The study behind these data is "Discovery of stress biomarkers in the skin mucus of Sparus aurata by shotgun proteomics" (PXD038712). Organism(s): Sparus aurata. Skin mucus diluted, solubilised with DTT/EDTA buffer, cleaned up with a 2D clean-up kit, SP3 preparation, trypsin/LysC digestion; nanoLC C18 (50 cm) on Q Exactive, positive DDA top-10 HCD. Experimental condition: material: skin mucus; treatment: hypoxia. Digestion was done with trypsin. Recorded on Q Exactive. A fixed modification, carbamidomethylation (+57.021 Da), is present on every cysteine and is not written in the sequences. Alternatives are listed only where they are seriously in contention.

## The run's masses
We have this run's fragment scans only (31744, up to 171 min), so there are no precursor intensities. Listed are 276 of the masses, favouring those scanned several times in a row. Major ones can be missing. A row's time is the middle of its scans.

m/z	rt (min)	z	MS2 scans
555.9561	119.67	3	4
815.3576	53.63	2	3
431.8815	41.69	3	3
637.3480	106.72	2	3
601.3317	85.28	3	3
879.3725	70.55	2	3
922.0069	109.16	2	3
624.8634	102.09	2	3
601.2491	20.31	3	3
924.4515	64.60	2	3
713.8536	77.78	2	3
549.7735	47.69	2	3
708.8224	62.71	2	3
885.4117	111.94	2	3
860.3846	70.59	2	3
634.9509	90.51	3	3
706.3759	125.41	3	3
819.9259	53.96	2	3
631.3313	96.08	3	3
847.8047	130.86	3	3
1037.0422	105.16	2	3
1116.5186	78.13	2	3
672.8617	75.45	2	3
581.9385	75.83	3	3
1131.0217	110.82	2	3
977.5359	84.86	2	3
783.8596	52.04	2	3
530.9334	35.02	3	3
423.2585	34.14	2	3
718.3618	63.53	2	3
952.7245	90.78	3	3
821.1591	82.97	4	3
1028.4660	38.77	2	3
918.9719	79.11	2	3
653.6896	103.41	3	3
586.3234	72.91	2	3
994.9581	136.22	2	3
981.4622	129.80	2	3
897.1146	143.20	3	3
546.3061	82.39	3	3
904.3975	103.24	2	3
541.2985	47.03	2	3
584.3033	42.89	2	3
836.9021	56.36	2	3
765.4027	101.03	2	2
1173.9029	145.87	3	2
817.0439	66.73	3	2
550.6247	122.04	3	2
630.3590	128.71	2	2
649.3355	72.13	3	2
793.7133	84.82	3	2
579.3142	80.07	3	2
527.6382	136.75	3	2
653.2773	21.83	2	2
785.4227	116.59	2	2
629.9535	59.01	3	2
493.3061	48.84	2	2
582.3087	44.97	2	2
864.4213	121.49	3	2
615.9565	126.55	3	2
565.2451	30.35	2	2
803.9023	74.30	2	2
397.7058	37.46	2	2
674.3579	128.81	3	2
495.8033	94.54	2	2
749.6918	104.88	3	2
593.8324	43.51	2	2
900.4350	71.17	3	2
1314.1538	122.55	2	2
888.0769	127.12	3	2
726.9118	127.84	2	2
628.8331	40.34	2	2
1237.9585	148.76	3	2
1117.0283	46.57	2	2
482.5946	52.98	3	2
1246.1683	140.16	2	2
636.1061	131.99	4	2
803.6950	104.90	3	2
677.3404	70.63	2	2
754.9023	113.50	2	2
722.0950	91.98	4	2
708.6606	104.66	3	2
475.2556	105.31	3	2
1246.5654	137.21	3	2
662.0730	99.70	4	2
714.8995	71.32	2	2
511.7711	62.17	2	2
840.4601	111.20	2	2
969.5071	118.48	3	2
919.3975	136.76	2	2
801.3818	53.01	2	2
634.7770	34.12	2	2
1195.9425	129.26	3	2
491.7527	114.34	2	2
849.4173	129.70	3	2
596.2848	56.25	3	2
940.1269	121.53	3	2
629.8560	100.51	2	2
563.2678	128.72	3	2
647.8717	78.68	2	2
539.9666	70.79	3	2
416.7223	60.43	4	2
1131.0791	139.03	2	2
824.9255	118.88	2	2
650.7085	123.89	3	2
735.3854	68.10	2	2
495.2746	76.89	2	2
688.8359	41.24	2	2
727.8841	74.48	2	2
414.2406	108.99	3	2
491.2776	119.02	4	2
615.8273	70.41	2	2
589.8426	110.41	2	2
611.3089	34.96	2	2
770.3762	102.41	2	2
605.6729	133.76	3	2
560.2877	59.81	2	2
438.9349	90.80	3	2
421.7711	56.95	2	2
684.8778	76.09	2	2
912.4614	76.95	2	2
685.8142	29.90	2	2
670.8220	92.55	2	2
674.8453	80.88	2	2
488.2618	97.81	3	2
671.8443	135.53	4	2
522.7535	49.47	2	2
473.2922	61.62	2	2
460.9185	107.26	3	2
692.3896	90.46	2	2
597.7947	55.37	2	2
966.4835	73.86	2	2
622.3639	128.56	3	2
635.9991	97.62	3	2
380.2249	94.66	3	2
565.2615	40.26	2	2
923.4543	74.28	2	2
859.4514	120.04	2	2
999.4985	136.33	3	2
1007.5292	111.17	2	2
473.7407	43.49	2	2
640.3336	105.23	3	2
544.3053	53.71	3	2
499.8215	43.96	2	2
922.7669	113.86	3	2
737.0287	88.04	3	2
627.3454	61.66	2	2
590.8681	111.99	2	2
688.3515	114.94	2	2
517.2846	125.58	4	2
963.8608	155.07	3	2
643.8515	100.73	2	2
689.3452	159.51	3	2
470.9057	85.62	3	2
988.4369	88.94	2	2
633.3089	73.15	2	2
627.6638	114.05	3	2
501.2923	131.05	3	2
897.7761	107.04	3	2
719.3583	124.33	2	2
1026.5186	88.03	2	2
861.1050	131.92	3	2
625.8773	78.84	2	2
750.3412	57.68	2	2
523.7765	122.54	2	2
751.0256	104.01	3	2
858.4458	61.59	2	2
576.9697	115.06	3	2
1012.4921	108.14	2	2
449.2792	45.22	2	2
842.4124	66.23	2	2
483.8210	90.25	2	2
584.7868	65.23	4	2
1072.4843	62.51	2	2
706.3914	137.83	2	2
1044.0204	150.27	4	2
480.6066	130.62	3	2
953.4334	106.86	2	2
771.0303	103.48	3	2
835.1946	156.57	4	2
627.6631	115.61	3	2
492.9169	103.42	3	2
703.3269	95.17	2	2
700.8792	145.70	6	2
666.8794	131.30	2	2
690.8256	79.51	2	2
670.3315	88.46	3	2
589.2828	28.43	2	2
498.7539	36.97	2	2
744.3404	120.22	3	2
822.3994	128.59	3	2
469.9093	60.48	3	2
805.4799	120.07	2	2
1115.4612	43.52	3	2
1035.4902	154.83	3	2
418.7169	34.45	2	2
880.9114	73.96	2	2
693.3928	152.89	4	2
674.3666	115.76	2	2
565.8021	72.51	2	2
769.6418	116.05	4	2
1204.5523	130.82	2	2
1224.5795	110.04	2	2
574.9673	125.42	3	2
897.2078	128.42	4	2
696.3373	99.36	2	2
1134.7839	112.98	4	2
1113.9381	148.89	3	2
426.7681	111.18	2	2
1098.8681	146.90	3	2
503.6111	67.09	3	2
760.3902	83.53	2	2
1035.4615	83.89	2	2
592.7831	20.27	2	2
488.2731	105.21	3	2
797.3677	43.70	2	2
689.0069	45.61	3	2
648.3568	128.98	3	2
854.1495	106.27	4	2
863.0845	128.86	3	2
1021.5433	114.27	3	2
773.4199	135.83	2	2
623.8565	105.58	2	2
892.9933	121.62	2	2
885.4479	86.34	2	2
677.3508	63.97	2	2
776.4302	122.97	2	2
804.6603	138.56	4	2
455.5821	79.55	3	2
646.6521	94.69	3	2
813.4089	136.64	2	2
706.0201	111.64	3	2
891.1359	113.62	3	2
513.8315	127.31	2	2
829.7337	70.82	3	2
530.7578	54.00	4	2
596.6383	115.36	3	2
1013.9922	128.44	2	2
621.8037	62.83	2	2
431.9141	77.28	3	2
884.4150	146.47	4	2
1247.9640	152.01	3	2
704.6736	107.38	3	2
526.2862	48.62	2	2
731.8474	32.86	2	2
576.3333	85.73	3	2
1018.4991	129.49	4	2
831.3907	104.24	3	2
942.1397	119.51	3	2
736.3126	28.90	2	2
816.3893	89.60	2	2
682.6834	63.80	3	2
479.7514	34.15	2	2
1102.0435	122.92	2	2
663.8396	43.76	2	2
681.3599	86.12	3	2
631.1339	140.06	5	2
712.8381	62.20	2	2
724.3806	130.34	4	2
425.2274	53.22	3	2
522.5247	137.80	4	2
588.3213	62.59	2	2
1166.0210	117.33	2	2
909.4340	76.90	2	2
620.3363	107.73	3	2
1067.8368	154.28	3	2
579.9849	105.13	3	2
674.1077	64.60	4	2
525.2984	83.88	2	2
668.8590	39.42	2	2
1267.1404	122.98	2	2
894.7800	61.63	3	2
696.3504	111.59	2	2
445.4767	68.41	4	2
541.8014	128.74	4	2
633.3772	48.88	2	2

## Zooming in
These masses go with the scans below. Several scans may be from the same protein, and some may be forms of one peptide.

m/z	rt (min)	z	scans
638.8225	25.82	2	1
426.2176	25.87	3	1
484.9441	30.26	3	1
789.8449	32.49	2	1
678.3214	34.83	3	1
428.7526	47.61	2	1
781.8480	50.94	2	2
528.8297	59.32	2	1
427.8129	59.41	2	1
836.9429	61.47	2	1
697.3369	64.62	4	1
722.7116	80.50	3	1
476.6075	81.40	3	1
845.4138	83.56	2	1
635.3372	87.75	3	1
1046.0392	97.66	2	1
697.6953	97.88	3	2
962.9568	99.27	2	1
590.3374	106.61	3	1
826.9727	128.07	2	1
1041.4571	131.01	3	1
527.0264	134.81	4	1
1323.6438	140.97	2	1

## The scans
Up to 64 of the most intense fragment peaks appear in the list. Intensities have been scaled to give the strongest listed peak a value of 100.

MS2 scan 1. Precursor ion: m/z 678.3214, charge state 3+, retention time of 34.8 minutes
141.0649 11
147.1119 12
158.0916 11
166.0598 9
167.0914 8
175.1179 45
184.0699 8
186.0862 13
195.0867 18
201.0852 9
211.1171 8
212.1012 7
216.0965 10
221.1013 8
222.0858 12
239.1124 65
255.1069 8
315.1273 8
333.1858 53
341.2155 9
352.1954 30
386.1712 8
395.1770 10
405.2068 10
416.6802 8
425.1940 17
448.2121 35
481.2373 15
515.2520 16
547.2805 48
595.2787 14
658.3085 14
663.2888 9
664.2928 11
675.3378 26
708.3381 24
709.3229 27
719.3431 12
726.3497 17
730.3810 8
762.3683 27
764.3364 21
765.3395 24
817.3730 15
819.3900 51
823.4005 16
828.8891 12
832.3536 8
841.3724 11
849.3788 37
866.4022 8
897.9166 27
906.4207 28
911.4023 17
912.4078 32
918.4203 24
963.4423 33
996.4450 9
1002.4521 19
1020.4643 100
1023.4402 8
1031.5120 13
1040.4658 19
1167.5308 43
Peak assignments:
175.1179  y1 +R
333.1858  y3 +SA
448.2121  y4 +D
547.2805  y5 +V
675.3378  y6 +Q
762.3683  y7 +S
819.3900  y8 +G
906.4207  y9 +S
963.4423  y10 +G
1020.4643  y11 +G
1167.5308  y12 +F
841.3724  y16²⁺
897.9166  y17²⁺ +L
239.1124  b2 +TH
352.1954  b3 +L
481.2373  b4 +E
595.2787  b5 +N
709.3229  b6 +N
866.4022  b7 +R[Deamidated]
158.0916  y1-NH3
216.0965  y4-NH3²⁺
658.3085  y6-NH3
1002.4521  y11-H2O
221.1013  b2-H2O
849.3788  b7-NH3
425.1940  b7-NH3²⁺
996.4450  b8-NH3
211.1171  a2
Leading candidate: THLENNR[Deamidated]FGGSGSQVDSAR
Confidence in the match: probable
Next best: none in contention
From: 26S proteasome non-ATPase regulatory subunit 2 (PSMD2, A0A671XK60)

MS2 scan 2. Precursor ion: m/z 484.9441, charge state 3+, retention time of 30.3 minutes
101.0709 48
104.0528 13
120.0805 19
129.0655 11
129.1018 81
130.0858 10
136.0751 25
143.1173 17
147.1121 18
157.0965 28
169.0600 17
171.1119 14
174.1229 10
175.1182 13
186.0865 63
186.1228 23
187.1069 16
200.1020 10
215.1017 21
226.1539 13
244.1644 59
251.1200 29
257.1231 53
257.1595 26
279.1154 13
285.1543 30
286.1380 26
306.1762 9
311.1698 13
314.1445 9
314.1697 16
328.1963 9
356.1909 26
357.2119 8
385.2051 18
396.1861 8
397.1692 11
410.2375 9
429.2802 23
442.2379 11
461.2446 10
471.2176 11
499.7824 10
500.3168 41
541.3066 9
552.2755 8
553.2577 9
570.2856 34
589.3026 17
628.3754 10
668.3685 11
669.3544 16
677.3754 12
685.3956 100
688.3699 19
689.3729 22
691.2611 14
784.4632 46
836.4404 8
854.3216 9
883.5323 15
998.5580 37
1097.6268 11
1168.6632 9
Peak assignments:
147.1121  y1 +K
244.1644  y2 +P
429.2802  y4 +GK
500.3168  y5 +A
628.3754  y6 +Q
685.3956  y7 +G
784.4632  y8 +V
883.5323  y9 +V
998.5580  y10 +D
499.7824  y10²⁺
1097.6268  y11 +V
1168.6632  y12 +A
677.3754  y14²⁺ +GQ
157.0965  b2 +VG
285.1543  b3 +Q
356.1909  b4 +A
570.2856  b6 +VD
669.3544  b7 +V
130.0858  y1-NH3
226.1539  y2-H2O
306.1762  y6-NH3²⁺
668.3685  y7-NH3
552.2755  b6-H2O
553.2577  b6-NH3
129.1018  a2
257.1595  a3
328.1963  a4
129.0655  int(AG)
143.1173  int(AV-CO)
171.1119  int(AV)
186.0865  int(GQ)
186.1228  int(GK)
187.1069  int(VD-CO)
200.1020  int(QA)
215.1017  int(VD)
257.1231  int(GQA)
286.1380  int(AVD)
314.1445  int(GQAG)
314.1697  int(VDV)
385.2051  int(AVDV)
101.0709  imm Q
Leading candidate: VGQAVDVVGQAGKPK
Confidence in the match: confident
Next best: none in contention
From: 26S proteasome non-ATPase regulatory subunit 2 (PSMD2, A0A671XK60)

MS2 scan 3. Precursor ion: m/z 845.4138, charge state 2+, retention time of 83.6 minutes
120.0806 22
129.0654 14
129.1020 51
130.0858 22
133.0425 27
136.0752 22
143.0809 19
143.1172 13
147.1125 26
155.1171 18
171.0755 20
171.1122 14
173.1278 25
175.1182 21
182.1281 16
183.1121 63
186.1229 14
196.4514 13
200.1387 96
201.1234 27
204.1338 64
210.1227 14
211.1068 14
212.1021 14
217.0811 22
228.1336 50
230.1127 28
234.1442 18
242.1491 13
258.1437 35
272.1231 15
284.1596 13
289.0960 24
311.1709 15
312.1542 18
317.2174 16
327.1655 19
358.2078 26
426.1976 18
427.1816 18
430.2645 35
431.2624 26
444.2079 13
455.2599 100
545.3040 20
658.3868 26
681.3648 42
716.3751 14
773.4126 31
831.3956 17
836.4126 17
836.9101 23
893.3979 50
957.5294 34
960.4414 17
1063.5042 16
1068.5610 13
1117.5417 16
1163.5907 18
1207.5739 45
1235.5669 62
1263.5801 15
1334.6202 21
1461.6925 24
Peak assignments:
147.1125  y1 +K
358.2078  y3 +PN
455.2599  y4 +P
716.3751  b6
831.3956  b7 +D
960.4414  b8 +E
1235.5669  b11 +FGA
129.1020  y1-H2O
130.0858  y1-NH3
1207.5739  a11
836.4126  prec-H2O²⁺
120.0806  imm F
836.9101  prec-H2O²⁺ 13C
Leading candidate: RLPFSDDEFGAPPNK
Confidence in the match: probable
Next best: none in contention
From: Grainyhead-like transcription factor 1 (GRHL1, A0A671YQB3)
Probable co-eluting peptide: QVTDCQLADLNNIGK [z=2] - y2 204.1338, b2 228.1336, y3 317.2174, y4 431.2624, b4 444.2079, y5 545.3040, y6 658.3868, y7 773.4126, y9 957.5294, y13 1461.6925

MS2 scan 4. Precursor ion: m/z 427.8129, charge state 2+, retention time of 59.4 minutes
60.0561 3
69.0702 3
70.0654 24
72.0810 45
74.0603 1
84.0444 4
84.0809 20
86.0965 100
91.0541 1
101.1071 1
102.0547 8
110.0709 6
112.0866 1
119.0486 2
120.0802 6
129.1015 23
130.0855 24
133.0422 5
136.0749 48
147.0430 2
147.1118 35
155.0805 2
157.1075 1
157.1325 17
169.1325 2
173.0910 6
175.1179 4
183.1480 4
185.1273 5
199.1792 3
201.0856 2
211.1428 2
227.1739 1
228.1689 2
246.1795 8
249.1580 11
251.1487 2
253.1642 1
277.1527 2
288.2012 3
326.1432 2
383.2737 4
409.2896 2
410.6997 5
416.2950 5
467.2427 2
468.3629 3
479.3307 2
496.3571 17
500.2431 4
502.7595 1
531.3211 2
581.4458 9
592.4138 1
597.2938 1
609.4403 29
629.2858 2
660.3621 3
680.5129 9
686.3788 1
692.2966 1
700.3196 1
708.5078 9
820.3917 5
Peak assignments:
147.1118  y1 +K
246.1795  y2 +V
227.1739  b2 +II
383.2737  b3 +R
496.3571  b4 +L
609.4403  b5 +L
708.5078  b6 +V
129.1015  y1-H2O
130.0855  y1-NH3
228.1689  y2-H2O
479.3307  b4-NH3
592.4138  b5-NH3
199.1792  a2
468.3629  a4
581.4458  a5
680.5129  a6
72.0810  imm V
84.0809  imm K-NH3
86.0965  imm L/I
101.1071  imm K
112.0866  imm R-NH3
Leading candidate: IIRLLVK
Confidence in the match: probable
Next best: none in contention
From: Carbamoyl-phosphate synthase [ammonia], mitochondrial (CPS1, A0A671W8B0)

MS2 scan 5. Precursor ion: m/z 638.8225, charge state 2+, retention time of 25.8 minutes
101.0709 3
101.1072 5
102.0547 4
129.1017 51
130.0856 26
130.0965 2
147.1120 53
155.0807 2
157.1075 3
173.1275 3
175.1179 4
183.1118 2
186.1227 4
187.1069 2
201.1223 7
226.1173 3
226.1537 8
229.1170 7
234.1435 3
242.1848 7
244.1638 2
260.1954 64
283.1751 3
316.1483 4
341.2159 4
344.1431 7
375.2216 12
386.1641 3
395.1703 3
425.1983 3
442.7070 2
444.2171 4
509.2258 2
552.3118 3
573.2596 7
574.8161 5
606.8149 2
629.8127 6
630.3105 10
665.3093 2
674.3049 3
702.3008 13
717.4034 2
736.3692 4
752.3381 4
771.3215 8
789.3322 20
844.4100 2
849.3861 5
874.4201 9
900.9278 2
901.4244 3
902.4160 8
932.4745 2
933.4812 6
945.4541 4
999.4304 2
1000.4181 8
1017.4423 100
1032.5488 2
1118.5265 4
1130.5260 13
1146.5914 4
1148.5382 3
Peak assignments:
147.1120  y1 +K
260.1954  y2 +L
375.2216  y3 +D
444.2171  b4
573.2596  b5 +E
702.3008  b6 +E
789.3322  b7 +S
395.1703  b7²⁺
902.4160  b8 +I
1017.4423  b9 +D
509.2258  b9²⁺
1130.5260  b10 +L
129.1017  y1-H2O
130.0856  y1-NH3
242.1848  y2-H2O
771.3215  b7-H2O
386.1641  b7-H2O²⁺
442.7070  b8-H2O²⁺
999.4304  b9-H2O
1000.4181  b9-NH3
674.3049  a6
874.4201  a8
629.8127  prec-H2O²⁺
630.3105  prec-NH3²⁺
173.1275  int(SI-CO)
183.1118  int(SI-H2O)
201.1223  int(SI)
229.1170  int(ID)
316.1483  int(SID)
101.1072  imm K
102.0547  imm E
Leading candidate: RASEEESIDLK
Confidence in the match: confident
Next best: none in contention
From: Actin-related protein 2/3 complex subunit (zgc:86896, A0A671UDP1)

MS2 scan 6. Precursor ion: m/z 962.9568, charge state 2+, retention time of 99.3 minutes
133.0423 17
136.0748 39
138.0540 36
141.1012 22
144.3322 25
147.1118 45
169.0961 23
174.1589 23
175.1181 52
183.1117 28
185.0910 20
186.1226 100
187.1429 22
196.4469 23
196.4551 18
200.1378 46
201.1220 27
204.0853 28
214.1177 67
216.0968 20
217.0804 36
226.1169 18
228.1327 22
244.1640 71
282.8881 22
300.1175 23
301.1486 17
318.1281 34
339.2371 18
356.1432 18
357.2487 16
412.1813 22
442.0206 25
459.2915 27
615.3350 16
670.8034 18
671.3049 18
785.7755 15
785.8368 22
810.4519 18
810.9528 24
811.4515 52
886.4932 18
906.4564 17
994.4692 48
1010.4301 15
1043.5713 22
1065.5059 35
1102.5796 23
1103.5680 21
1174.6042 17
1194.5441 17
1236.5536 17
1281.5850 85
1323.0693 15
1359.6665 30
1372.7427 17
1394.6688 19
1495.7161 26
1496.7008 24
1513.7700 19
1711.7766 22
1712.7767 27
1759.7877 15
Peak assignments:
147.1118  y1 +K
244.1640  y2 +P
357.2487  y3 +L
615.3350  y5 +EE
994.4692  y8 +SEY
1065.5059  y9 +A
1194.5441  y10 +E
1281.5850  y11 +S
1394.6688  y12 +L
1495.7161  y13 +T
1711.7766  y15 +SE
214.1177  b2 +NV
301.1486  b3 +S
339.2371  y3-H2O
412.1813  b4-H2O
186.1226  a2
300.1175  int(SET-H2O)
318.1281  int(SET)
136.0748  imm Y
1712.7767  y15 13C
Leading candidate: NVSETLSEASEYEELPK
Confidence in the match: confident
Next best: none in contention
From: Proline rich coiled-coil 2B (PRRC2B, A0A671VDV1)

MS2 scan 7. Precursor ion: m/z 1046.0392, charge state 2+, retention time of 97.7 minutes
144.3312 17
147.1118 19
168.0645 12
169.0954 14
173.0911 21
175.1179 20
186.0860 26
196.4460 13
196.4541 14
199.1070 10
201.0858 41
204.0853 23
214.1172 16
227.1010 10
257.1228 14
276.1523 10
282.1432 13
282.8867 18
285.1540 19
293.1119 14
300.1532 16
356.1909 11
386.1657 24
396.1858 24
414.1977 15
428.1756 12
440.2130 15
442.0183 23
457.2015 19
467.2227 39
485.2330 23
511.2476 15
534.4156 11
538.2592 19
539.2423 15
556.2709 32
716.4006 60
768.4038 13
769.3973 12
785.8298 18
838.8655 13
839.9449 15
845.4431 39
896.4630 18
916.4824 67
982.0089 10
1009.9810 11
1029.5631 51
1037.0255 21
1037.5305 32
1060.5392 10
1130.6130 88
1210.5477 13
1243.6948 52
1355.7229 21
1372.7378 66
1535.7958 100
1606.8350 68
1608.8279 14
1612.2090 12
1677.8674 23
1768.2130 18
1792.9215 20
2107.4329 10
Peak assignments:
147.1118  y1 +K
276.1523  y2 +E
716.4006  y6
845.4431  y7 +E
916.4824  y8 +A
1029.5631  y9 +L
1130.6130  y10 +T
1243.6948  y11 +L
1372.7378  y12 +E
1535.7958  y13 +Y
768.4038  y13²⁺
1606.8350  y14 +A
1677.8674  y15 +A
896.4630  y16²⁺ +N
201.0858  b2 +EA
300.1532  b3 +V
414.1977  b4 +N
485.2330  b5 +A
556.2709  b6 +A
1355.7229  y12-NH3
282.1432  b3-H2O
396.1858  b4-H2O
467.2227  b5-H2O
538.2592  b6-H2O
539.2423  b6-NH3
173.0911  a2
1037.0255  prec-H2O²⁺
1037.5305  prec-NH3²⁺
186.0860  int(NA)
214.1172  int(VN)
257.1228  int(NAA)
285.1540  int(AVN)
293.1119  int(YE)
356.1909  int(AVNA)
Leading candidate: EAVNAAYELTLAEGNRLEK
Confidence in the match: confident
Next best: none in contention
From: Enoyl-CoA hydratase, mitochondrial (ECH, M9P050)

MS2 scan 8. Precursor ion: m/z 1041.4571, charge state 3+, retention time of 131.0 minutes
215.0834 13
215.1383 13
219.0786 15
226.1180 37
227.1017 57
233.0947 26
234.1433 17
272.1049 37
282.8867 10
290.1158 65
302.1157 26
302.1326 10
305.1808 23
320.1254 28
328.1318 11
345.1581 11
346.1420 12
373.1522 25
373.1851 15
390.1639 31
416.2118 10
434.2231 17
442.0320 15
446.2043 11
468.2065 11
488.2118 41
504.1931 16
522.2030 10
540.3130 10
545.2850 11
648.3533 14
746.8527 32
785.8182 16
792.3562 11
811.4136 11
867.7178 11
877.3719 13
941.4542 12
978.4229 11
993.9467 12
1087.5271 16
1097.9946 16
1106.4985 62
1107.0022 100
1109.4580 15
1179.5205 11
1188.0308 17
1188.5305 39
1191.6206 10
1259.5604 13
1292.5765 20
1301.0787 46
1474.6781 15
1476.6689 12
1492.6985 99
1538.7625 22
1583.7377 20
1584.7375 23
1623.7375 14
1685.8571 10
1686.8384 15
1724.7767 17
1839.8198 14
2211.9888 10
Peak assignments:
234.1433  y2 +SK
305.1808  y3 +A
434.2231  y4 +E
648.3533  y6 +TL
811.4136  y7 +Y
1087.5271  y9 +FE
1492.6985  y13
746.8527  y13²⁺
1623.7375  y14 +M
1724.7767  y15 +T
1839.8198  y16 +D
993.9467  y17²⁺ +F
2211.9888  y19 +PQ
1106.4985  y19²⁺
1188.0308  y20²⁺ +Y
1301.0787  y22²⁺ +PE
290.1158  b3 +MAS
522.2030  b5 +MT
416.2118  y4-H2O
1474.6781  y13-H2O
1097.9946  y19-NH3²⁺
1179.5205  y20-NH3²⁺
272.1049  b3-H2O
504.1931  b5-H2O
215.0834  int(MT-H2O)
215.1383  int(TL)
219.0786  int(SM)
226.1180  int(PQ)
227.1017  int(PE)
233.0947  int(MT)
302.1157  int(SMT-H2O)
320.1254  int(SMT)
373.1851  int(PQF)
390.1639  int(PEY)
488.2118  int(PQFD)
1107.0022  y19²⁺ 13C
1188.5305  y20²⁺ 13C
Leading candidate: MASMTPEYPQFDTMPGNHFEYTLEASK
Confidence in the match: confident
Next best: none in contention
From: Grainyhead-like transcription factor 1 (GRHL1, A0A671YQB3)

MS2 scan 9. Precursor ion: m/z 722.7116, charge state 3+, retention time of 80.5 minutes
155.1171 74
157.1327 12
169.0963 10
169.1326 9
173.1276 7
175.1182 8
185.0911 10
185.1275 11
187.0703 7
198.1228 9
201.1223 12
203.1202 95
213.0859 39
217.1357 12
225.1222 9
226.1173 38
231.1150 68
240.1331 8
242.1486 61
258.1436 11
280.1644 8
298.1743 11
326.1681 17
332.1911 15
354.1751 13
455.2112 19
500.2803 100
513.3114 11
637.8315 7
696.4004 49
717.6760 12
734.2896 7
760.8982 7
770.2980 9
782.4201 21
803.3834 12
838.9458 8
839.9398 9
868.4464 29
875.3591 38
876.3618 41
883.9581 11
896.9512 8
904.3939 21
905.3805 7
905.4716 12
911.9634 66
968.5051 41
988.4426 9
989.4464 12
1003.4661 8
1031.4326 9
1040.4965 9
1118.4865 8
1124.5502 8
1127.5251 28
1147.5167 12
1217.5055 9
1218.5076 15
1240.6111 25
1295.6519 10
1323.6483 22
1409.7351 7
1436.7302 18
Peak assignments:
332.1911  y3 +GQK
500.2803  y5 +PA
696.4004  y7 +PV
1124.5502  y11
782.4201  y15²⁺
839.9398  y16²⁺ +D
868.4464  y17²⁺ +G
911.9634  y18²⁺ +S
968.5051  y19²⁺ +I
231.1150  b2 +VM
258.1436  y2-NH3
203.1202  a2
226.1173  int(PAG)
354.1751  int(PAGQ)
Leading candidate: VMISGDAVLRPDTDPVPAGQK
Confidence in the match: probable
Next best: none in contention
From: Cytosolic 5'-nucleotidase 1B-like (LOC115586106, A0A671YJJ7)

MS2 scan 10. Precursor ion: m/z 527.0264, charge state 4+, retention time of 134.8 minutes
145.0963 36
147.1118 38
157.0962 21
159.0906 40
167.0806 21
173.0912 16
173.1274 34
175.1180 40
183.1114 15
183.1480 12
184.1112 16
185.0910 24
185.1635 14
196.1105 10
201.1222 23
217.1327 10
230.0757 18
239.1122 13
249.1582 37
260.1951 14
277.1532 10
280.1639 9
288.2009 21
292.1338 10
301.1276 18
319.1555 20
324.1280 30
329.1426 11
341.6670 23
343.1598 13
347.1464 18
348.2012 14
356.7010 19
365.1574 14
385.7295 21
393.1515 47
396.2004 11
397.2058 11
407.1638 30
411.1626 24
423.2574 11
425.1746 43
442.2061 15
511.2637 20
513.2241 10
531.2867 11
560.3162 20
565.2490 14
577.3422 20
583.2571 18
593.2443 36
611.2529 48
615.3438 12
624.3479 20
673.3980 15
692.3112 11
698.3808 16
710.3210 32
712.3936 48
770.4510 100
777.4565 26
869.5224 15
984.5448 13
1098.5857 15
Peak assignments:
147.1118  y1 +K
260.1951  y2 +L
423.2574  y3 +Y
560.3162  y4 +H
673.3980  y5 +L
770.4510  y6 +P
385.7295  y6²⁺
869.5224  y7 +V
984.5448  y8 +D
1098.5857  y9 +N
698.3808  y12²⁺ +PSL
324.1280  b3 +DAH
425.1746  b4 +T
611.2529  b5 +W
710.3210  b6 +V
407.1638  b4-H2O
593.2443  b5-H2O
692.3112  b6-H2O
583.2571  a5
329.1426  int(NDV)
343.1598  int(LND)
348.2012  int(PLH)
511.2637  int(PLHY)
624.3479  int(PLHYL)
159.0906  imm W
Leading candidate: DAHTWVPSLNDVPLHYLK
Confidence in the match: confident
Next best: none in contention
From: Mini-chromosome maintenance complex-binding protein (MCMBP, A0A671XTQ0)

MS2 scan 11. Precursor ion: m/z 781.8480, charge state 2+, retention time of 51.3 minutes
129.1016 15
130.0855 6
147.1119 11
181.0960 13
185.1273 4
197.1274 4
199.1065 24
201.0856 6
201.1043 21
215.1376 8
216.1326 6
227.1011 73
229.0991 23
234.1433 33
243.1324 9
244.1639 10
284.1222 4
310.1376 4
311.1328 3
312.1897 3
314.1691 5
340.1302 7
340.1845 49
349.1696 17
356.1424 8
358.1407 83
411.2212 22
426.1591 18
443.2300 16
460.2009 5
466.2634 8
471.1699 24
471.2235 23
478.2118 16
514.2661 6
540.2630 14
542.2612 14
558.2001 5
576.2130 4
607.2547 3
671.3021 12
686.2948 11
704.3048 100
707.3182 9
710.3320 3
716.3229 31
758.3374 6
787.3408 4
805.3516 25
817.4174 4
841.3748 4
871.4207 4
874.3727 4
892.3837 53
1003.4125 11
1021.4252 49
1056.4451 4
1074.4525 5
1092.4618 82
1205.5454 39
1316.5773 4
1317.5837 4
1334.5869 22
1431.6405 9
Peak assignments:
147.1119  y1 +K
234.1433  y2 +S
349.1696  y3 +D
478.2118  y4 +E
607.2547  y5 +E
704.3048  y6 +P
805.3516  y7 +T
892.3837  y8 +S
1021.4252  y9 +E
1092.4618  y10 +A
1205.5454  y11 +L
1334.5869  y12 +E
1431.6405  y13 +P
716.3229  y13²⁺
229.0991  b2 +MP
358.1407  b3 +E
471.2235  b4 +L
542.2612  b5 +A
671.3021  b6 +E
758.3374  b7 +S
129.1016  y1-H2O
130.0855  y1-NH3
216.1326  y2-H2O
460.2009  y4-H2O
686.2948  y6-H2O
787.3408  y7-H2O
874.3727  y8-H2O
1003.4125  y9-H2O
1074.4525  y10-H2O
1316.5773  y12-H2O
707.3182  y13-H2O²⁺
340.1302  b3-H2O
841.3748  b8-H2O
201.1043  a2
443.2300  a4
514.2661  a5
181.0960  int(TP-H2O)
185.1273  int(LA)
199.1065  int(TP)
201.0856  int(AE)
215.1376  int(EL-CO)
227.1011  int(PE)
243.1324  int(EL)
314.1691  int(ELA)
340.1845  int(PEL)
356.1424  int(PEE)
411.2212  int(PELA)
471.1699  int(PEED)
540.2630  int(PELAE)
558.2001  int(PEEDS)
1317.5837  y12-H2O 13C
Leading candidate: MPELAESTPEEDSK
Confidence in the match: confident
Next best: none in contention
From: Macrophage-capping protein (CAPG, A0A671VU84)

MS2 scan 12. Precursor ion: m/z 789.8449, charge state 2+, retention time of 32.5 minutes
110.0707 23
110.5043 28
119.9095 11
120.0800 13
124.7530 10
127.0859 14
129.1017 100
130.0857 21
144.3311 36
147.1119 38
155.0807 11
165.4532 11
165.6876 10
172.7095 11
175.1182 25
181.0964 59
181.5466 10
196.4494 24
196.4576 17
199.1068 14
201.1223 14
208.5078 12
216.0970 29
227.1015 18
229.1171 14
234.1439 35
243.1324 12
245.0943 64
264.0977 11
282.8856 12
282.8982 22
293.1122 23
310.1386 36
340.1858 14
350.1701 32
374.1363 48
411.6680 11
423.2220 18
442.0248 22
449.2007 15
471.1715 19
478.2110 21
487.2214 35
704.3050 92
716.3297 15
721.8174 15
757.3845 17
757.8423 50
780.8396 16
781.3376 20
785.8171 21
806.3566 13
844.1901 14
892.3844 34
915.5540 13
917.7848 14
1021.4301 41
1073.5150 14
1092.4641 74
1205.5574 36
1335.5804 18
Against scan 11, this peptide measures about 15.99 Da heavier. Shared peaks include scan 11's y2, y4, y6, y8, y9, y10, y11 and y13²⁺. Shifted by that mass: that scan's b2 to 245.0943, b3 to 374.1363, b4 to 487.2214.
Peak assignments:
147.1119  y1 +K
234.1439  y2 +S
478.2110  y4 +ED
704.3050  y6 +PE
892.3844  y8 +ST
1021.4301  y9 +E
1092.4641  y10 +A
1205.5574  y11 +L
716.3297  y13²⁺ +PE
245.0943  b2 +M[Oxidation]P
374.1363  b3 +E
487.2214  b4 +L
129.1017  y1-H2O
130.0857  y1-NH3
181.0964  b2-CH4SO
310.1386  b3-CH4SO
423.2220  b4-CH4SO
757.8423  prec-CH4SO²⁺
780.8396  prec-H2O²⁺
781.3376  prec-NH3²⁺
340.1858  int(PEL)
471.1715  int(PEED)
Leading candidate: M[Oxidation]PELAESTPEEDSK
Confidence in the match: confident
Next best: none in contention
From: Macrophage-capping protein (CAPG, A0A671VU84)

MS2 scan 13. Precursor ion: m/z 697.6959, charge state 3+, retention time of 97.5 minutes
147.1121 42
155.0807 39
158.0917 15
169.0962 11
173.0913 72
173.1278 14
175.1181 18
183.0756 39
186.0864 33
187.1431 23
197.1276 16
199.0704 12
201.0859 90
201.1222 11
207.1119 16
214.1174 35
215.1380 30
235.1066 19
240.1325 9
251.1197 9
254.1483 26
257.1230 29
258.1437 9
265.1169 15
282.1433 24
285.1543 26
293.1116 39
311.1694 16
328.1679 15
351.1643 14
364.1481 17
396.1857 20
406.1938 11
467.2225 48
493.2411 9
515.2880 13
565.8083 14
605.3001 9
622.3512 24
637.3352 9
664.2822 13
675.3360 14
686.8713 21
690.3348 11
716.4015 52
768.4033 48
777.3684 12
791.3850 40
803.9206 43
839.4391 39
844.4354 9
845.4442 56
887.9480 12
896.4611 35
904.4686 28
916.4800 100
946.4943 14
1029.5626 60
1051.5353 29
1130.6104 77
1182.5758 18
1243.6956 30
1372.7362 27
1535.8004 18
Same neutral mass as scan 7, in a different charge state and at about the same time. Recurring here: that scan's y8, y9, y10, y11, y12, y13, y13²⁺ and y16²⁺.
Peak assignments:
147.1121  y1 +K
716.4015  y6
845.4442  y7 +E
916.4800  y8 +A
1029.5626  y9 +L
515.2880  y9²⁺
1130.6104  y10 +T
565.8083  y10²⁺
1243.6956  y11 +L
622.3512  y11²⁺
1372.7362  y12 +E
686.8713  y12²⁺
1535.8004  y13 +Y
768.4033  y13²⁺
803.9206  y14²⁺ +A
839.4391  y15²⁺ +A
896.4611  y16²⁺ +N
201.0859  b2 +EA
258.1437  y2-H2O
887.9480  y16-NH3²⁺
183.0756  b2-H2O
282.1433  b3-H2O
396.1857  b4-H2O
467.2225  b5-H2O
173.0913  a2
158.0917  int(NA-CO)
186.0864  int(NA)
187.1431  int(LT-CO)
197.1276  int(LT-H2O)
207.1119  int(AY-CO)
214.1174  int(VN)
215.1380  int(LT)
235.1066  int(AY)
257.1230  int(NAA)
265.1169  int(YE-CO)
285.1543  int(AVN)
293.1116  int(YE)
364.1481  int(AYE)
406.1938  int(YEL)
Leading candidate: EAVNAAYELTLAEGNRLEK
Confidence in the match: confident
Next best: none in contention
From: Enoyl-CoA hydratase, mitochondrial (ECH, M9P050)

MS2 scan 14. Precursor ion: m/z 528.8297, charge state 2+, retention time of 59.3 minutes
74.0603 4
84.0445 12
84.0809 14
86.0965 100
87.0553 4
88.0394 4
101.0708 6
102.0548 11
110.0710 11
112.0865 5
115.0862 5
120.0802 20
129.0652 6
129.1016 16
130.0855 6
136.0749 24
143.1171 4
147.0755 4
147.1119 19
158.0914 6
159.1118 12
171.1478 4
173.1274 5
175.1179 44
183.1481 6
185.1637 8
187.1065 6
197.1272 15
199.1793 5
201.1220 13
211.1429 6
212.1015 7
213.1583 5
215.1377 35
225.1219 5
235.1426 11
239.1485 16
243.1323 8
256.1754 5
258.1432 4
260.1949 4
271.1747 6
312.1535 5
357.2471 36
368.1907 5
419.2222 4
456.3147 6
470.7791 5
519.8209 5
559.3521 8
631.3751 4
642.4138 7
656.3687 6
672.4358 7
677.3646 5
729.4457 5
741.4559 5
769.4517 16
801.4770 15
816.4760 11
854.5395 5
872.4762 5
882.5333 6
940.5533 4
Peak assignments:
175.1179  y1 +R
559.3521  y5
672.4358  y6 +I
801.4770  y7 +E
256.1754  b2 +VR
656.3687  b6
769.4517  b7 +L
882.5333  b8 +I
158.0914  y1-NH3
271.1747  y2-NH3
940.5533  y8-NH3
470.7791  y8-NH3²⁺
239.1485  b2-NH3
368.1907  b3-NH3
741.4559  a7
854.5395  a8
519.8209  prec-H2O²⁺
84.0445  imm E-H2O
86.0965  imm L/I
102.0548  imm E
112.0865  imm R-NH3
Leading candidate: VREIASLIR
Confidence in the match: confident
Next best: none in contention
From: Macrophage-capping protein (CAPG, A0A671VU84)
Probable co-eluting peptide: ELSSSVVPLK [z=2] - y1 147.1119, b2 243.1323, y2 260.1949, y3 357.2471, y4 456.3147, y6 642.4138, y7 729.4457, y8 816.4760

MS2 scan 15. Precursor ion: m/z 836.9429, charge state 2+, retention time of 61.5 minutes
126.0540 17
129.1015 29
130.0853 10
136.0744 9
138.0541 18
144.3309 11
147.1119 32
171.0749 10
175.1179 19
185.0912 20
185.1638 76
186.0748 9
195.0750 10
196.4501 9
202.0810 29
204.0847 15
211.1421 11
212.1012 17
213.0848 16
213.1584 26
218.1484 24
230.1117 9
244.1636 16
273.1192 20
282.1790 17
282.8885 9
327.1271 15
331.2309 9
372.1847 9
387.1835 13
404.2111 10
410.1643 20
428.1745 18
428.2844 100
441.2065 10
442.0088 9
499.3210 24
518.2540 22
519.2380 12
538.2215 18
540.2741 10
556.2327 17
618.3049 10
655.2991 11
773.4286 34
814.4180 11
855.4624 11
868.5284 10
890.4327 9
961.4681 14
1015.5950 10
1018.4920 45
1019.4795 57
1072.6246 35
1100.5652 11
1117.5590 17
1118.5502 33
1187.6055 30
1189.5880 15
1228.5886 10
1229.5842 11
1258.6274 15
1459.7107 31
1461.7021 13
Peak assignments:
147.1119  y1 +K
244.1636  y2 +P
868.5284  y7
1015.5950  y8 +F
1072.6246  y9 +G
129.1015  y1-H2O
130.0853  y1-NH3
273.1192  a3
Leading candidate: GENSNVGFIQLNRPK
Confidence in the match: probable
Next best: none in contention
From: Enoyl-CoA hydratase, mitochondrial (ECH, M9P050)

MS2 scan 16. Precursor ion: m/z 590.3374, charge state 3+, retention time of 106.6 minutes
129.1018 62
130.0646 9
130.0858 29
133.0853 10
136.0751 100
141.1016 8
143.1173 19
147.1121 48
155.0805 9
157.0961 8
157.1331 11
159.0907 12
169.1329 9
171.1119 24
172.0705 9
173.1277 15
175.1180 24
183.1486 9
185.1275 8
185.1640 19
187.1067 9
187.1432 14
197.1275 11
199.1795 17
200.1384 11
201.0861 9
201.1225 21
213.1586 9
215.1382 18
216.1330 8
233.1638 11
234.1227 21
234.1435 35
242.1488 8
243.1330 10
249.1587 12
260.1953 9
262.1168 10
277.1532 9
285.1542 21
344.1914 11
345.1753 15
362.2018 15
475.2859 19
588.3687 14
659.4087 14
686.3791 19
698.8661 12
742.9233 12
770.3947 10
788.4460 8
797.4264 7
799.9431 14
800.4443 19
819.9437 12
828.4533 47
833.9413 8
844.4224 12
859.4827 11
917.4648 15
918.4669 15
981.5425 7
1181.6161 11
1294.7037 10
Peak assignments:
147.1121  y1 +K
234.1435  y2 +S
362.2018  y3 +Q
475.2859  y4 +L
588.3687  y5 +L
659.4087  y6 +A
788.4460  y7 +E
859.4827  y8 +A
686.3791  y12²⁺
742.9233  y13²⁺ +I
799.9431  y14²⁺ +N
828.4533  y15²⁺ +G
171.1119  b2 +LG
285.1542  b3 +N
981.5425  b9
1181.6161  b11 +EA
1294.7037  b12 +L
129.1018  y1-H2O
130.0858  y1-NH3
216.1330  y2-H2O
344.1914  y3-H2O
345.1753  y3-NH3
819.9437  y15-NH3²⁺
143.1173  a2
157.1331  int(AL-CO)
172.0705  int(GN)
185.1275  int(AL)
201.0861  int(EA)
215.1382  int(LE-CO)
242.1488  int(LQ)
243.1330  int(LE)
800.4443  y14²⁺ 13C
Leading candidate: LGNINRLEAEALLQSK
Confidence in the match: confident
Next best: none in contention
From: Phosphatidylinositol 3-kinase regulatory subunit alpha (PIK3R1, A0A671WK11)

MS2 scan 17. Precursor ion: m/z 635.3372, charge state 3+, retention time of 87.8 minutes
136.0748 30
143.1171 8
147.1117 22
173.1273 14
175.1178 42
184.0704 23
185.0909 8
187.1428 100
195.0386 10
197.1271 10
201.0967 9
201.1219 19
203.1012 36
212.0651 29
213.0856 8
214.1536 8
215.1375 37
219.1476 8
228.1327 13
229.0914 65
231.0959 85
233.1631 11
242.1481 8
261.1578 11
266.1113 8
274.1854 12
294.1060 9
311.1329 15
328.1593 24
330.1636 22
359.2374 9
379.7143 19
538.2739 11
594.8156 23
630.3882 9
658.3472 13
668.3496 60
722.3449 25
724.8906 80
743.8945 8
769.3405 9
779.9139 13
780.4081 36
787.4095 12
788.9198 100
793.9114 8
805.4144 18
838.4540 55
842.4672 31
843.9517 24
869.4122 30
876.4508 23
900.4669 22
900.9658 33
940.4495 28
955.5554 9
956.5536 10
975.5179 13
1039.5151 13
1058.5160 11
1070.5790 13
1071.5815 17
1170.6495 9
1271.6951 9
Peak assignments:
175.1178  y1 +R
359.2374  y3 +AL
379.7143  y6²⁺ +RNE
538.2739  y9²⁺ +TTD
594.8156  y10²⁺ +L
668.3496  y11²⁺ +F
724.8906  y12²⁺ +L
788.9198  y13²⁺ +Q
838.4540  y14²⁺ +V
229.0914  b2 +NN
328.1593  b3 +V
1058.5160  y9-NH3
779.9139  y13-H2O²⁺
780.4081  y13-NH3²⁺
212.0651  b2-NH3
311.1329  b3-NH3
201.0967  a2
Leading candidate: NNVQLFLTTDRNEALR
Confidence in the match: confident
Next best: none in contention
From: Cytosolic 5'-nucleotidase 1B-like (LOC115586106, A0A671YJJ7)

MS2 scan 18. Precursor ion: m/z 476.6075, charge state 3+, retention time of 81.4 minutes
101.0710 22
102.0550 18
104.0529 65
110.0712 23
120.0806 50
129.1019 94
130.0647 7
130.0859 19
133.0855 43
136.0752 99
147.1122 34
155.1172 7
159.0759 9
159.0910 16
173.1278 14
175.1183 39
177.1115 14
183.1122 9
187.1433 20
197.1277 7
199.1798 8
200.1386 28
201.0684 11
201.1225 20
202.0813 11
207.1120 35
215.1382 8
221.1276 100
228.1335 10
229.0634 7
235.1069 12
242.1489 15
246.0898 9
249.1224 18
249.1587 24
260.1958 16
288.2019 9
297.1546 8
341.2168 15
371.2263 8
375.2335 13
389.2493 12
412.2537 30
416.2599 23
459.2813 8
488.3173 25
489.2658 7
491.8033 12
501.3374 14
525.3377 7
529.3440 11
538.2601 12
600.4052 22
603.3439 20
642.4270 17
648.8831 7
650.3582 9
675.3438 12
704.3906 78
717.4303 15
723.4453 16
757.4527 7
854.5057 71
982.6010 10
Peak assignments:
175.1183  y1 +R
288.2019  y2 +L
416.2599  y3 +Q
529.3440  y4 +I
642.4270  y5 +L
757.4527  y6 +D
854.5057  y7 +P
982.6010  y8 +K
491.8033  y8²⁺
648.8831  y11²⁺ +NSI
246.0898  b2 +MN
229.0634  b2-NH3
101.0710  imm Q
104.0529  imm M
Leading candidate: MNSIKPDLIQLR
Confidence in the match: probable
Next best: MNSLKPDLIQLR (unlikely)
From: Phosphatidylinositol 3-kinase regulatory subunit alpha (PIK3R1, A0A671WK11)

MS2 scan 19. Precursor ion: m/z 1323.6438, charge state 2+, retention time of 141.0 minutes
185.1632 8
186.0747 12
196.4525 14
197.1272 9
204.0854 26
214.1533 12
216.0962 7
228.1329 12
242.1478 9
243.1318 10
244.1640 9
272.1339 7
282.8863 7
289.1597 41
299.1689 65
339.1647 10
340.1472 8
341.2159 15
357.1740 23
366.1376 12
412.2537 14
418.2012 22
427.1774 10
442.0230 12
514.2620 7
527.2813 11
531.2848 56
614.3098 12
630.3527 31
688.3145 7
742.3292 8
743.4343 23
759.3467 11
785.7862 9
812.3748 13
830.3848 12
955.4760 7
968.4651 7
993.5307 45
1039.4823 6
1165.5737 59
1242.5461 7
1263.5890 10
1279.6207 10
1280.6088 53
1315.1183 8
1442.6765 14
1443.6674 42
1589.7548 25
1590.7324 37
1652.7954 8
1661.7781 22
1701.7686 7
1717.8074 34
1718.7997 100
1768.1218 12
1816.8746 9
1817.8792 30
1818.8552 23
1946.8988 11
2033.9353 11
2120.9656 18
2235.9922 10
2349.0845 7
Peak assignments:
289.1597  y2 +NR
418.2012  y3 +E
531.2848  y4 +L
630.3527  y5 +V
743.4343  y6 +L
993.5307  y8 +SY
1165.5737  y10 +GD
1279.6207  y11 +N
1442.6765  y12 +Y
1589.7548  y13 +F
1717.8074  y15 +GA
1816.8746  y16 +V
299.1689  b3 +AVQ
412.2537  b4 +L
527.2813  b5 +D
614.3098  b6 +S
830.3848  b8 +SE
272.1339  y2-NH3
514.2620  y4-NH3
812.3748  b8-H2O
968.4651  b10-H2O
1315.1183  prec-NH3²⁺
214.1533  int(QL-CO)
228.1329  int(VQ)
242.1478  int(QL)
243.1318  int(LE)
341.2159  int(VQL)
357.1740  int(QLD)
Leading candidate: AVQLDSSEVGAFYNGDSYLVLENR
Confidence in the match: confident
Next best: none in contention
From: Macrophage-capping protein (CAPG, A0A671VU84)

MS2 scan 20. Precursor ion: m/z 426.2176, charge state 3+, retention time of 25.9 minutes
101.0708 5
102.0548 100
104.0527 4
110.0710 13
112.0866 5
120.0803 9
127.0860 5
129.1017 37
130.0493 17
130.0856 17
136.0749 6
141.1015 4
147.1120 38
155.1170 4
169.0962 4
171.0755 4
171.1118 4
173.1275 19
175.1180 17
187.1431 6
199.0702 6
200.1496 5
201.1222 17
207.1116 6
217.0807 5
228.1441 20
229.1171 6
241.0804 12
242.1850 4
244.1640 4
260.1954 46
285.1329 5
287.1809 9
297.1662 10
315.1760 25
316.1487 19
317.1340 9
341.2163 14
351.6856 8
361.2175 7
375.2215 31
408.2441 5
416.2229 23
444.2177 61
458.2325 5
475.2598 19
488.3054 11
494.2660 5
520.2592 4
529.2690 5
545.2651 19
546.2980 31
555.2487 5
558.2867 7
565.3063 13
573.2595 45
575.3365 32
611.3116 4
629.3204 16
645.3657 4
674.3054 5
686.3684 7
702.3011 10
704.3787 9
Same neutral mass as scan 5, in a different charge state and at about the same time. Recurring here: that scan's b4, b5, b6, y1, y2 and y3.
Peak assignments:
147.1120  y1 +K
260.1954  y2 +L
375.2215  y3 +D
488.3054  y4 +I
575.3365  y5 +S
704.3787  y6 +E
228.1441  b2 +RA
315.1760  b3 +S
444.2177  b4 +E
573.2595  b5 +E
702.3011  b6 +E
129.1017  y1-H2O
130.0856  y1-NH3
242.1850  y2-H2O
686.3684  y6-H2O
297.1662  b3-H2O
555.2487  b5-H2O
200.1496  a2
287.1809  a3
416.2229  a4
545.2651  a5
674.3054  a6
173.1275  int(SI-CO)
199.0702  int(SE-H2O)
201.1222  int(SI)
217.0807  int(SE)
229.1171  int(ID)
316.1487  int(SID)
102.0548  imm E
112.0866  imm R-NH3
Leading candidate: RASEEESIDLK
Confidence in the match: confident
Next best: none in contention
From: Actin-related protein 2/3 complex subunit (zgc:86896, A0A671UDP1)

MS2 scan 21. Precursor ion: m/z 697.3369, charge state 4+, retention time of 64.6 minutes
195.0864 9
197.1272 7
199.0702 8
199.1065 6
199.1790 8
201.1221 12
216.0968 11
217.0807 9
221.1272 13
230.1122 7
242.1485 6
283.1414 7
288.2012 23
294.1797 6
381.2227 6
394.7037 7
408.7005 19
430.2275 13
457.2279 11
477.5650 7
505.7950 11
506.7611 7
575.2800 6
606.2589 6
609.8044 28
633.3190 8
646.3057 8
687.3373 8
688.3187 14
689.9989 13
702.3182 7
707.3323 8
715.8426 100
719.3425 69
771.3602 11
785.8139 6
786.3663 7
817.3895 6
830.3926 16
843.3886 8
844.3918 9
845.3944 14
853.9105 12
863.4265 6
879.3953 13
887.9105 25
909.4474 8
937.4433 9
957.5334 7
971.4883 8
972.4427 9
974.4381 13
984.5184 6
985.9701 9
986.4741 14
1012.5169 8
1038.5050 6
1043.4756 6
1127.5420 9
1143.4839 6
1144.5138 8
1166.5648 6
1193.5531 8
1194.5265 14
Peak assignments:
288.2012  y2 +IR
609.8044  y10²⁺
715.8426  y12²⁺ +PD
477.5650  y12³⁺
830.3926  y14²⁺ +TQ
887.9105  y15²⁺ +D
937.4433  y16²⁺ +V
985.9701  y17²⁺ +P
689.9989  y18³⁺ +P
719.3425  b6
408.7005  b7²⁺ +P
457.2279  b8²⁺ +P
1012.5169  b9 +V
506.7611  b9²⁺
1127.5420  b10 +D
707.3323  y12-NH3²⁺
771.3602  y13-NH3²⁺
879.3953  y15-NH3²⁺
702.3182  b6-NH3
984.5184  a9
197.1272  int(PV)
199.0702  int(DT-H2O)
216.0968  int(TN)
217.0807  int(DT)
230.1122  int(TQ)
294.1797  int(PPV)
986.4741  y17²⁺ 13C
Leading candidate: LGDRYNPPVDTQPDTNEVDRSEIR
Confidence in the match: probable
Next best: none in contention
From: DDB1- and CUL4-associated factor 11 (DCAF11, A0A671VPV0)

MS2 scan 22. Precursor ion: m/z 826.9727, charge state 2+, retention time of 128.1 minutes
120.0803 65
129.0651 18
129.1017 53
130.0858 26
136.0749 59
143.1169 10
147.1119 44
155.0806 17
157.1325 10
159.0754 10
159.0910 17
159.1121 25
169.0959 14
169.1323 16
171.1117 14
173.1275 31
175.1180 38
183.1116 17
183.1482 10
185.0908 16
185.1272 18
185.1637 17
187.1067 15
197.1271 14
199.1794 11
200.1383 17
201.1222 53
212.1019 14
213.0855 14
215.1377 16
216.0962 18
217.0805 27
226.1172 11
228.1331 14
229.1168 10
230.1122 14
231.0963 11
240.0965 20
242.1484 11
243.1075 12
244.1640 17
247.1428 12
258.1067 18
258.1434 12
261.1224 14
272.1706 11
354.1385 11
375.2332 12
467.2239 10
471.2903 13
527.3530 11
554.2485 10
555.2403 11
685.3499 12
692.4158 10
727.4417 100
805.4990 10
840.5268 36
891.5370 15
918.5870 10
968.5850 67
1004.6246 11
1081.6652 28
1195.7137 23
Peak assignments:
175.1180  y1 +R
375.2332  y3 +LS
727.4417  y7
840.5268  y8 +L
968.5850  y9 +Q
1081.6652  y10 +I
1195.7137  y11 +N
201.1222  b2 +SI
685.3499  b6
471.2903  y4-NH3
183.1116  b2-H2O
554.2485  b5-H2O
555.2403  b5-NH3
173.1275  a2
Leading candidate: SIEQNIQLPAALLSR
Confidence in the match: confident
Next best: none in contention
From: DNA replication licensing factor MCM7 (MCM7, A0A671XX92)

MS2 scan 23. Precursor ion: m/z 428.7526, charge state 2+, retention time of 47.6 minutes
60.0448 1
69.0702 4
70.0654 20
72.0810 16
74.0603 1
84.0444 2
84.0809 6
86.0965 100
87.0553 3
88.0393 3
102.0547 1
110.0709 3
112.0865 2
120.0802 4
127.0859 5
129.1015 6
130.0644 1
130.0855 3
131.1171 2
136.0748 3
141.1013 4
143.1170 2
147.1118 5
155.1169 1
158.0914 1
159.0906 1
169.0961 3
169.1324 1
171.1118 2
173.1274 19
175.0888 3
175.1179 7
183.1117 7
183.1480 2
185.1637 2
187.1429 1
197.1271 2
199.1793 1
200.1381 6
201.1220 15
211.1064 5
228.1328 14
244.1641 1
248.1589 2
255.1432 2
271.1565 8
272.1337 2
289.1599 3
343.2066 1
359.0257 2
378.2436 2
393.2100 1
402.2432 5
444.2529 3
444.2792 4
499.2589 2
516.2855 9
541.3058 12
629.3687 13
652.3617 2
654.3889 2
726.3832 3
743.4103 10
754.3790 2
Peak assignments:
175.1179  y1 +R
289.1599  y2 +N
402.2432  y3 +L
516.2855  y4 +N
629.3687  y5 +L
743.4103  y6 +N
228.1328  b2 +IN
158.0914  y1-NH3
272.1337  y2-NH3
499.2589  y4-NH3
726.3832  y6-NH3
211.1064  b2-NH3
200.1381  a2
86.0965  imm L/I
87.0553  imm N
112.0865  imm R-NH3
Leading candidate: INLNLNR
Confidence in the match: confident
Next best: none in contention
From: Complement C3-like (LOC115582848, A0A671YB48)
Probable co-eluting peptide: SILPTAPR [z=2] - b2 201.1220, y3 343.2066, y4 444.2529, y5 541.3058, y6 654.3889

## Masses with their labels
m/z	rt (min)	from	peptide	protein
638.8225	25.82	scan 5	RASEEESIDLK	Actin-related protein 2/3 complex subunit (A0A671UDP1)
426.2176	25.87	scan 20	RASEEESIDLK	Actin-related protein 2/3 complex subunit (A0A671UDP1)
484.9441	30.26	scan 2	VGQAVDVVGQAGKPK	PSMD2
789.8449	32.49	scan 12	M[Oxidation]PELAESTPEEDSK	CAPG
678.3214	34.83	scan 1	THLENNR[Deamidated]FGGSGSQVDSAR	PSMD2
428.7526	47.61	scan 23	INLNLNR	Complement C3-like (A0A671YB48)
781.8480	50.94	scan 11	MPELAESTPEEDSK	CAPG
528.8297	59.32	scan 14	VREIASLIR	CAPG
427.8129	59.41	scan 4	IIRLLVK	CPS1
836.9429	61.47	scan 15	GENSNVGFIQLNRPK	ECH
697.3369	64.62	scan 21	LGDRYNPPVDTQPDTNEVDRSEIR	DCAF11
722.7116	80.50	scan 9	VMISGDAVLRPDTDPVPAGQK	Cytosolic 5'-nucleotidase 1B-like (A0A671YJJ7)
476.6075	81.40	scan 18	MNSIKPDLIQLR	PIK3R1
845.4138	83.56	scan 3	RLPFSDDEFGAPPNK	GRHL1
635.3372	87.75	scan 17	NNVQLFLTTDRNEALR	Cytosolic 5'-nucleotidase 1B-like (A0A671YJJ7)
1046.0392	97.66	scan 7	EAVNAAYELTLAEGNRLEK	ECH
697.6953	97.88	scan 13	EAVNAAYELTLAEGNRLEK	ECH
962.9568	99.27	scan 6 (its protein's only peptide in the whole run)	NVSETLSEASEYEELPK	PRRC2B (rests on one peptide)
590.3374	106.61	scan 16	LGNINRLEAEALLQSK	PIK3R1
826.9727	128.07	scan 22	SIEQNIQLPAALLSR	MCM7
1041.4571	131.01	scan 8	MASMTPEYPQFDTMPGNHFEYTLEASK	GRHL1
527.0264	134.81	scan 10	DAHTWVPSLNDVPLHYLK	MCMBP
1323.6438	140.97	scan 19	AVQLDSSEVGAFYNGDSYLVLENR	CAPG

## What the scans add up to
- Scans 1 and 2: 2 peptides of 26S proteasome non-ATPase regulatory subunit 2 (PSMD2, A0A671XK60). These scans cover residues 318-336 and 815-829 of its 877 residues.
- Scans 3 and 8: 2 peptides of Grainyhead-like transcription factor 1 (GRHL1, A0A671YQB3). These scans cover residues 229-255 and 503-517 of its 614 residues.
- Scans 7, 13 and 15: 2 peptides of Enoyl-CoA hydratase, mitochondrial (ECH, M9P050). These scans cover residues 43-57 and 243-261 of its 291 residues.
- Scans 9 and 17: 2 peptides of Cytosolic 5'-nucleotidase 1B-like (LOC115586106, A0A671YJJ7). These scans cover residues 117-132 and 157-177 of its 261 residues.
- Scans 11, 12, 14 and 19: 3 peptides of Macrophage-capping protein (CAPG, A0A671VU84). These scans cover residues 47-70, 204-212 and 241-254 of its 361 residues.
- Scans 16 and 18: 2 peptides of Phosphatidylinositol 3-kinase regulatory subunit alpha (PIK3R1, A0A671WK11). These scans cover residues 574-585 and 639-654 of its 737 residues.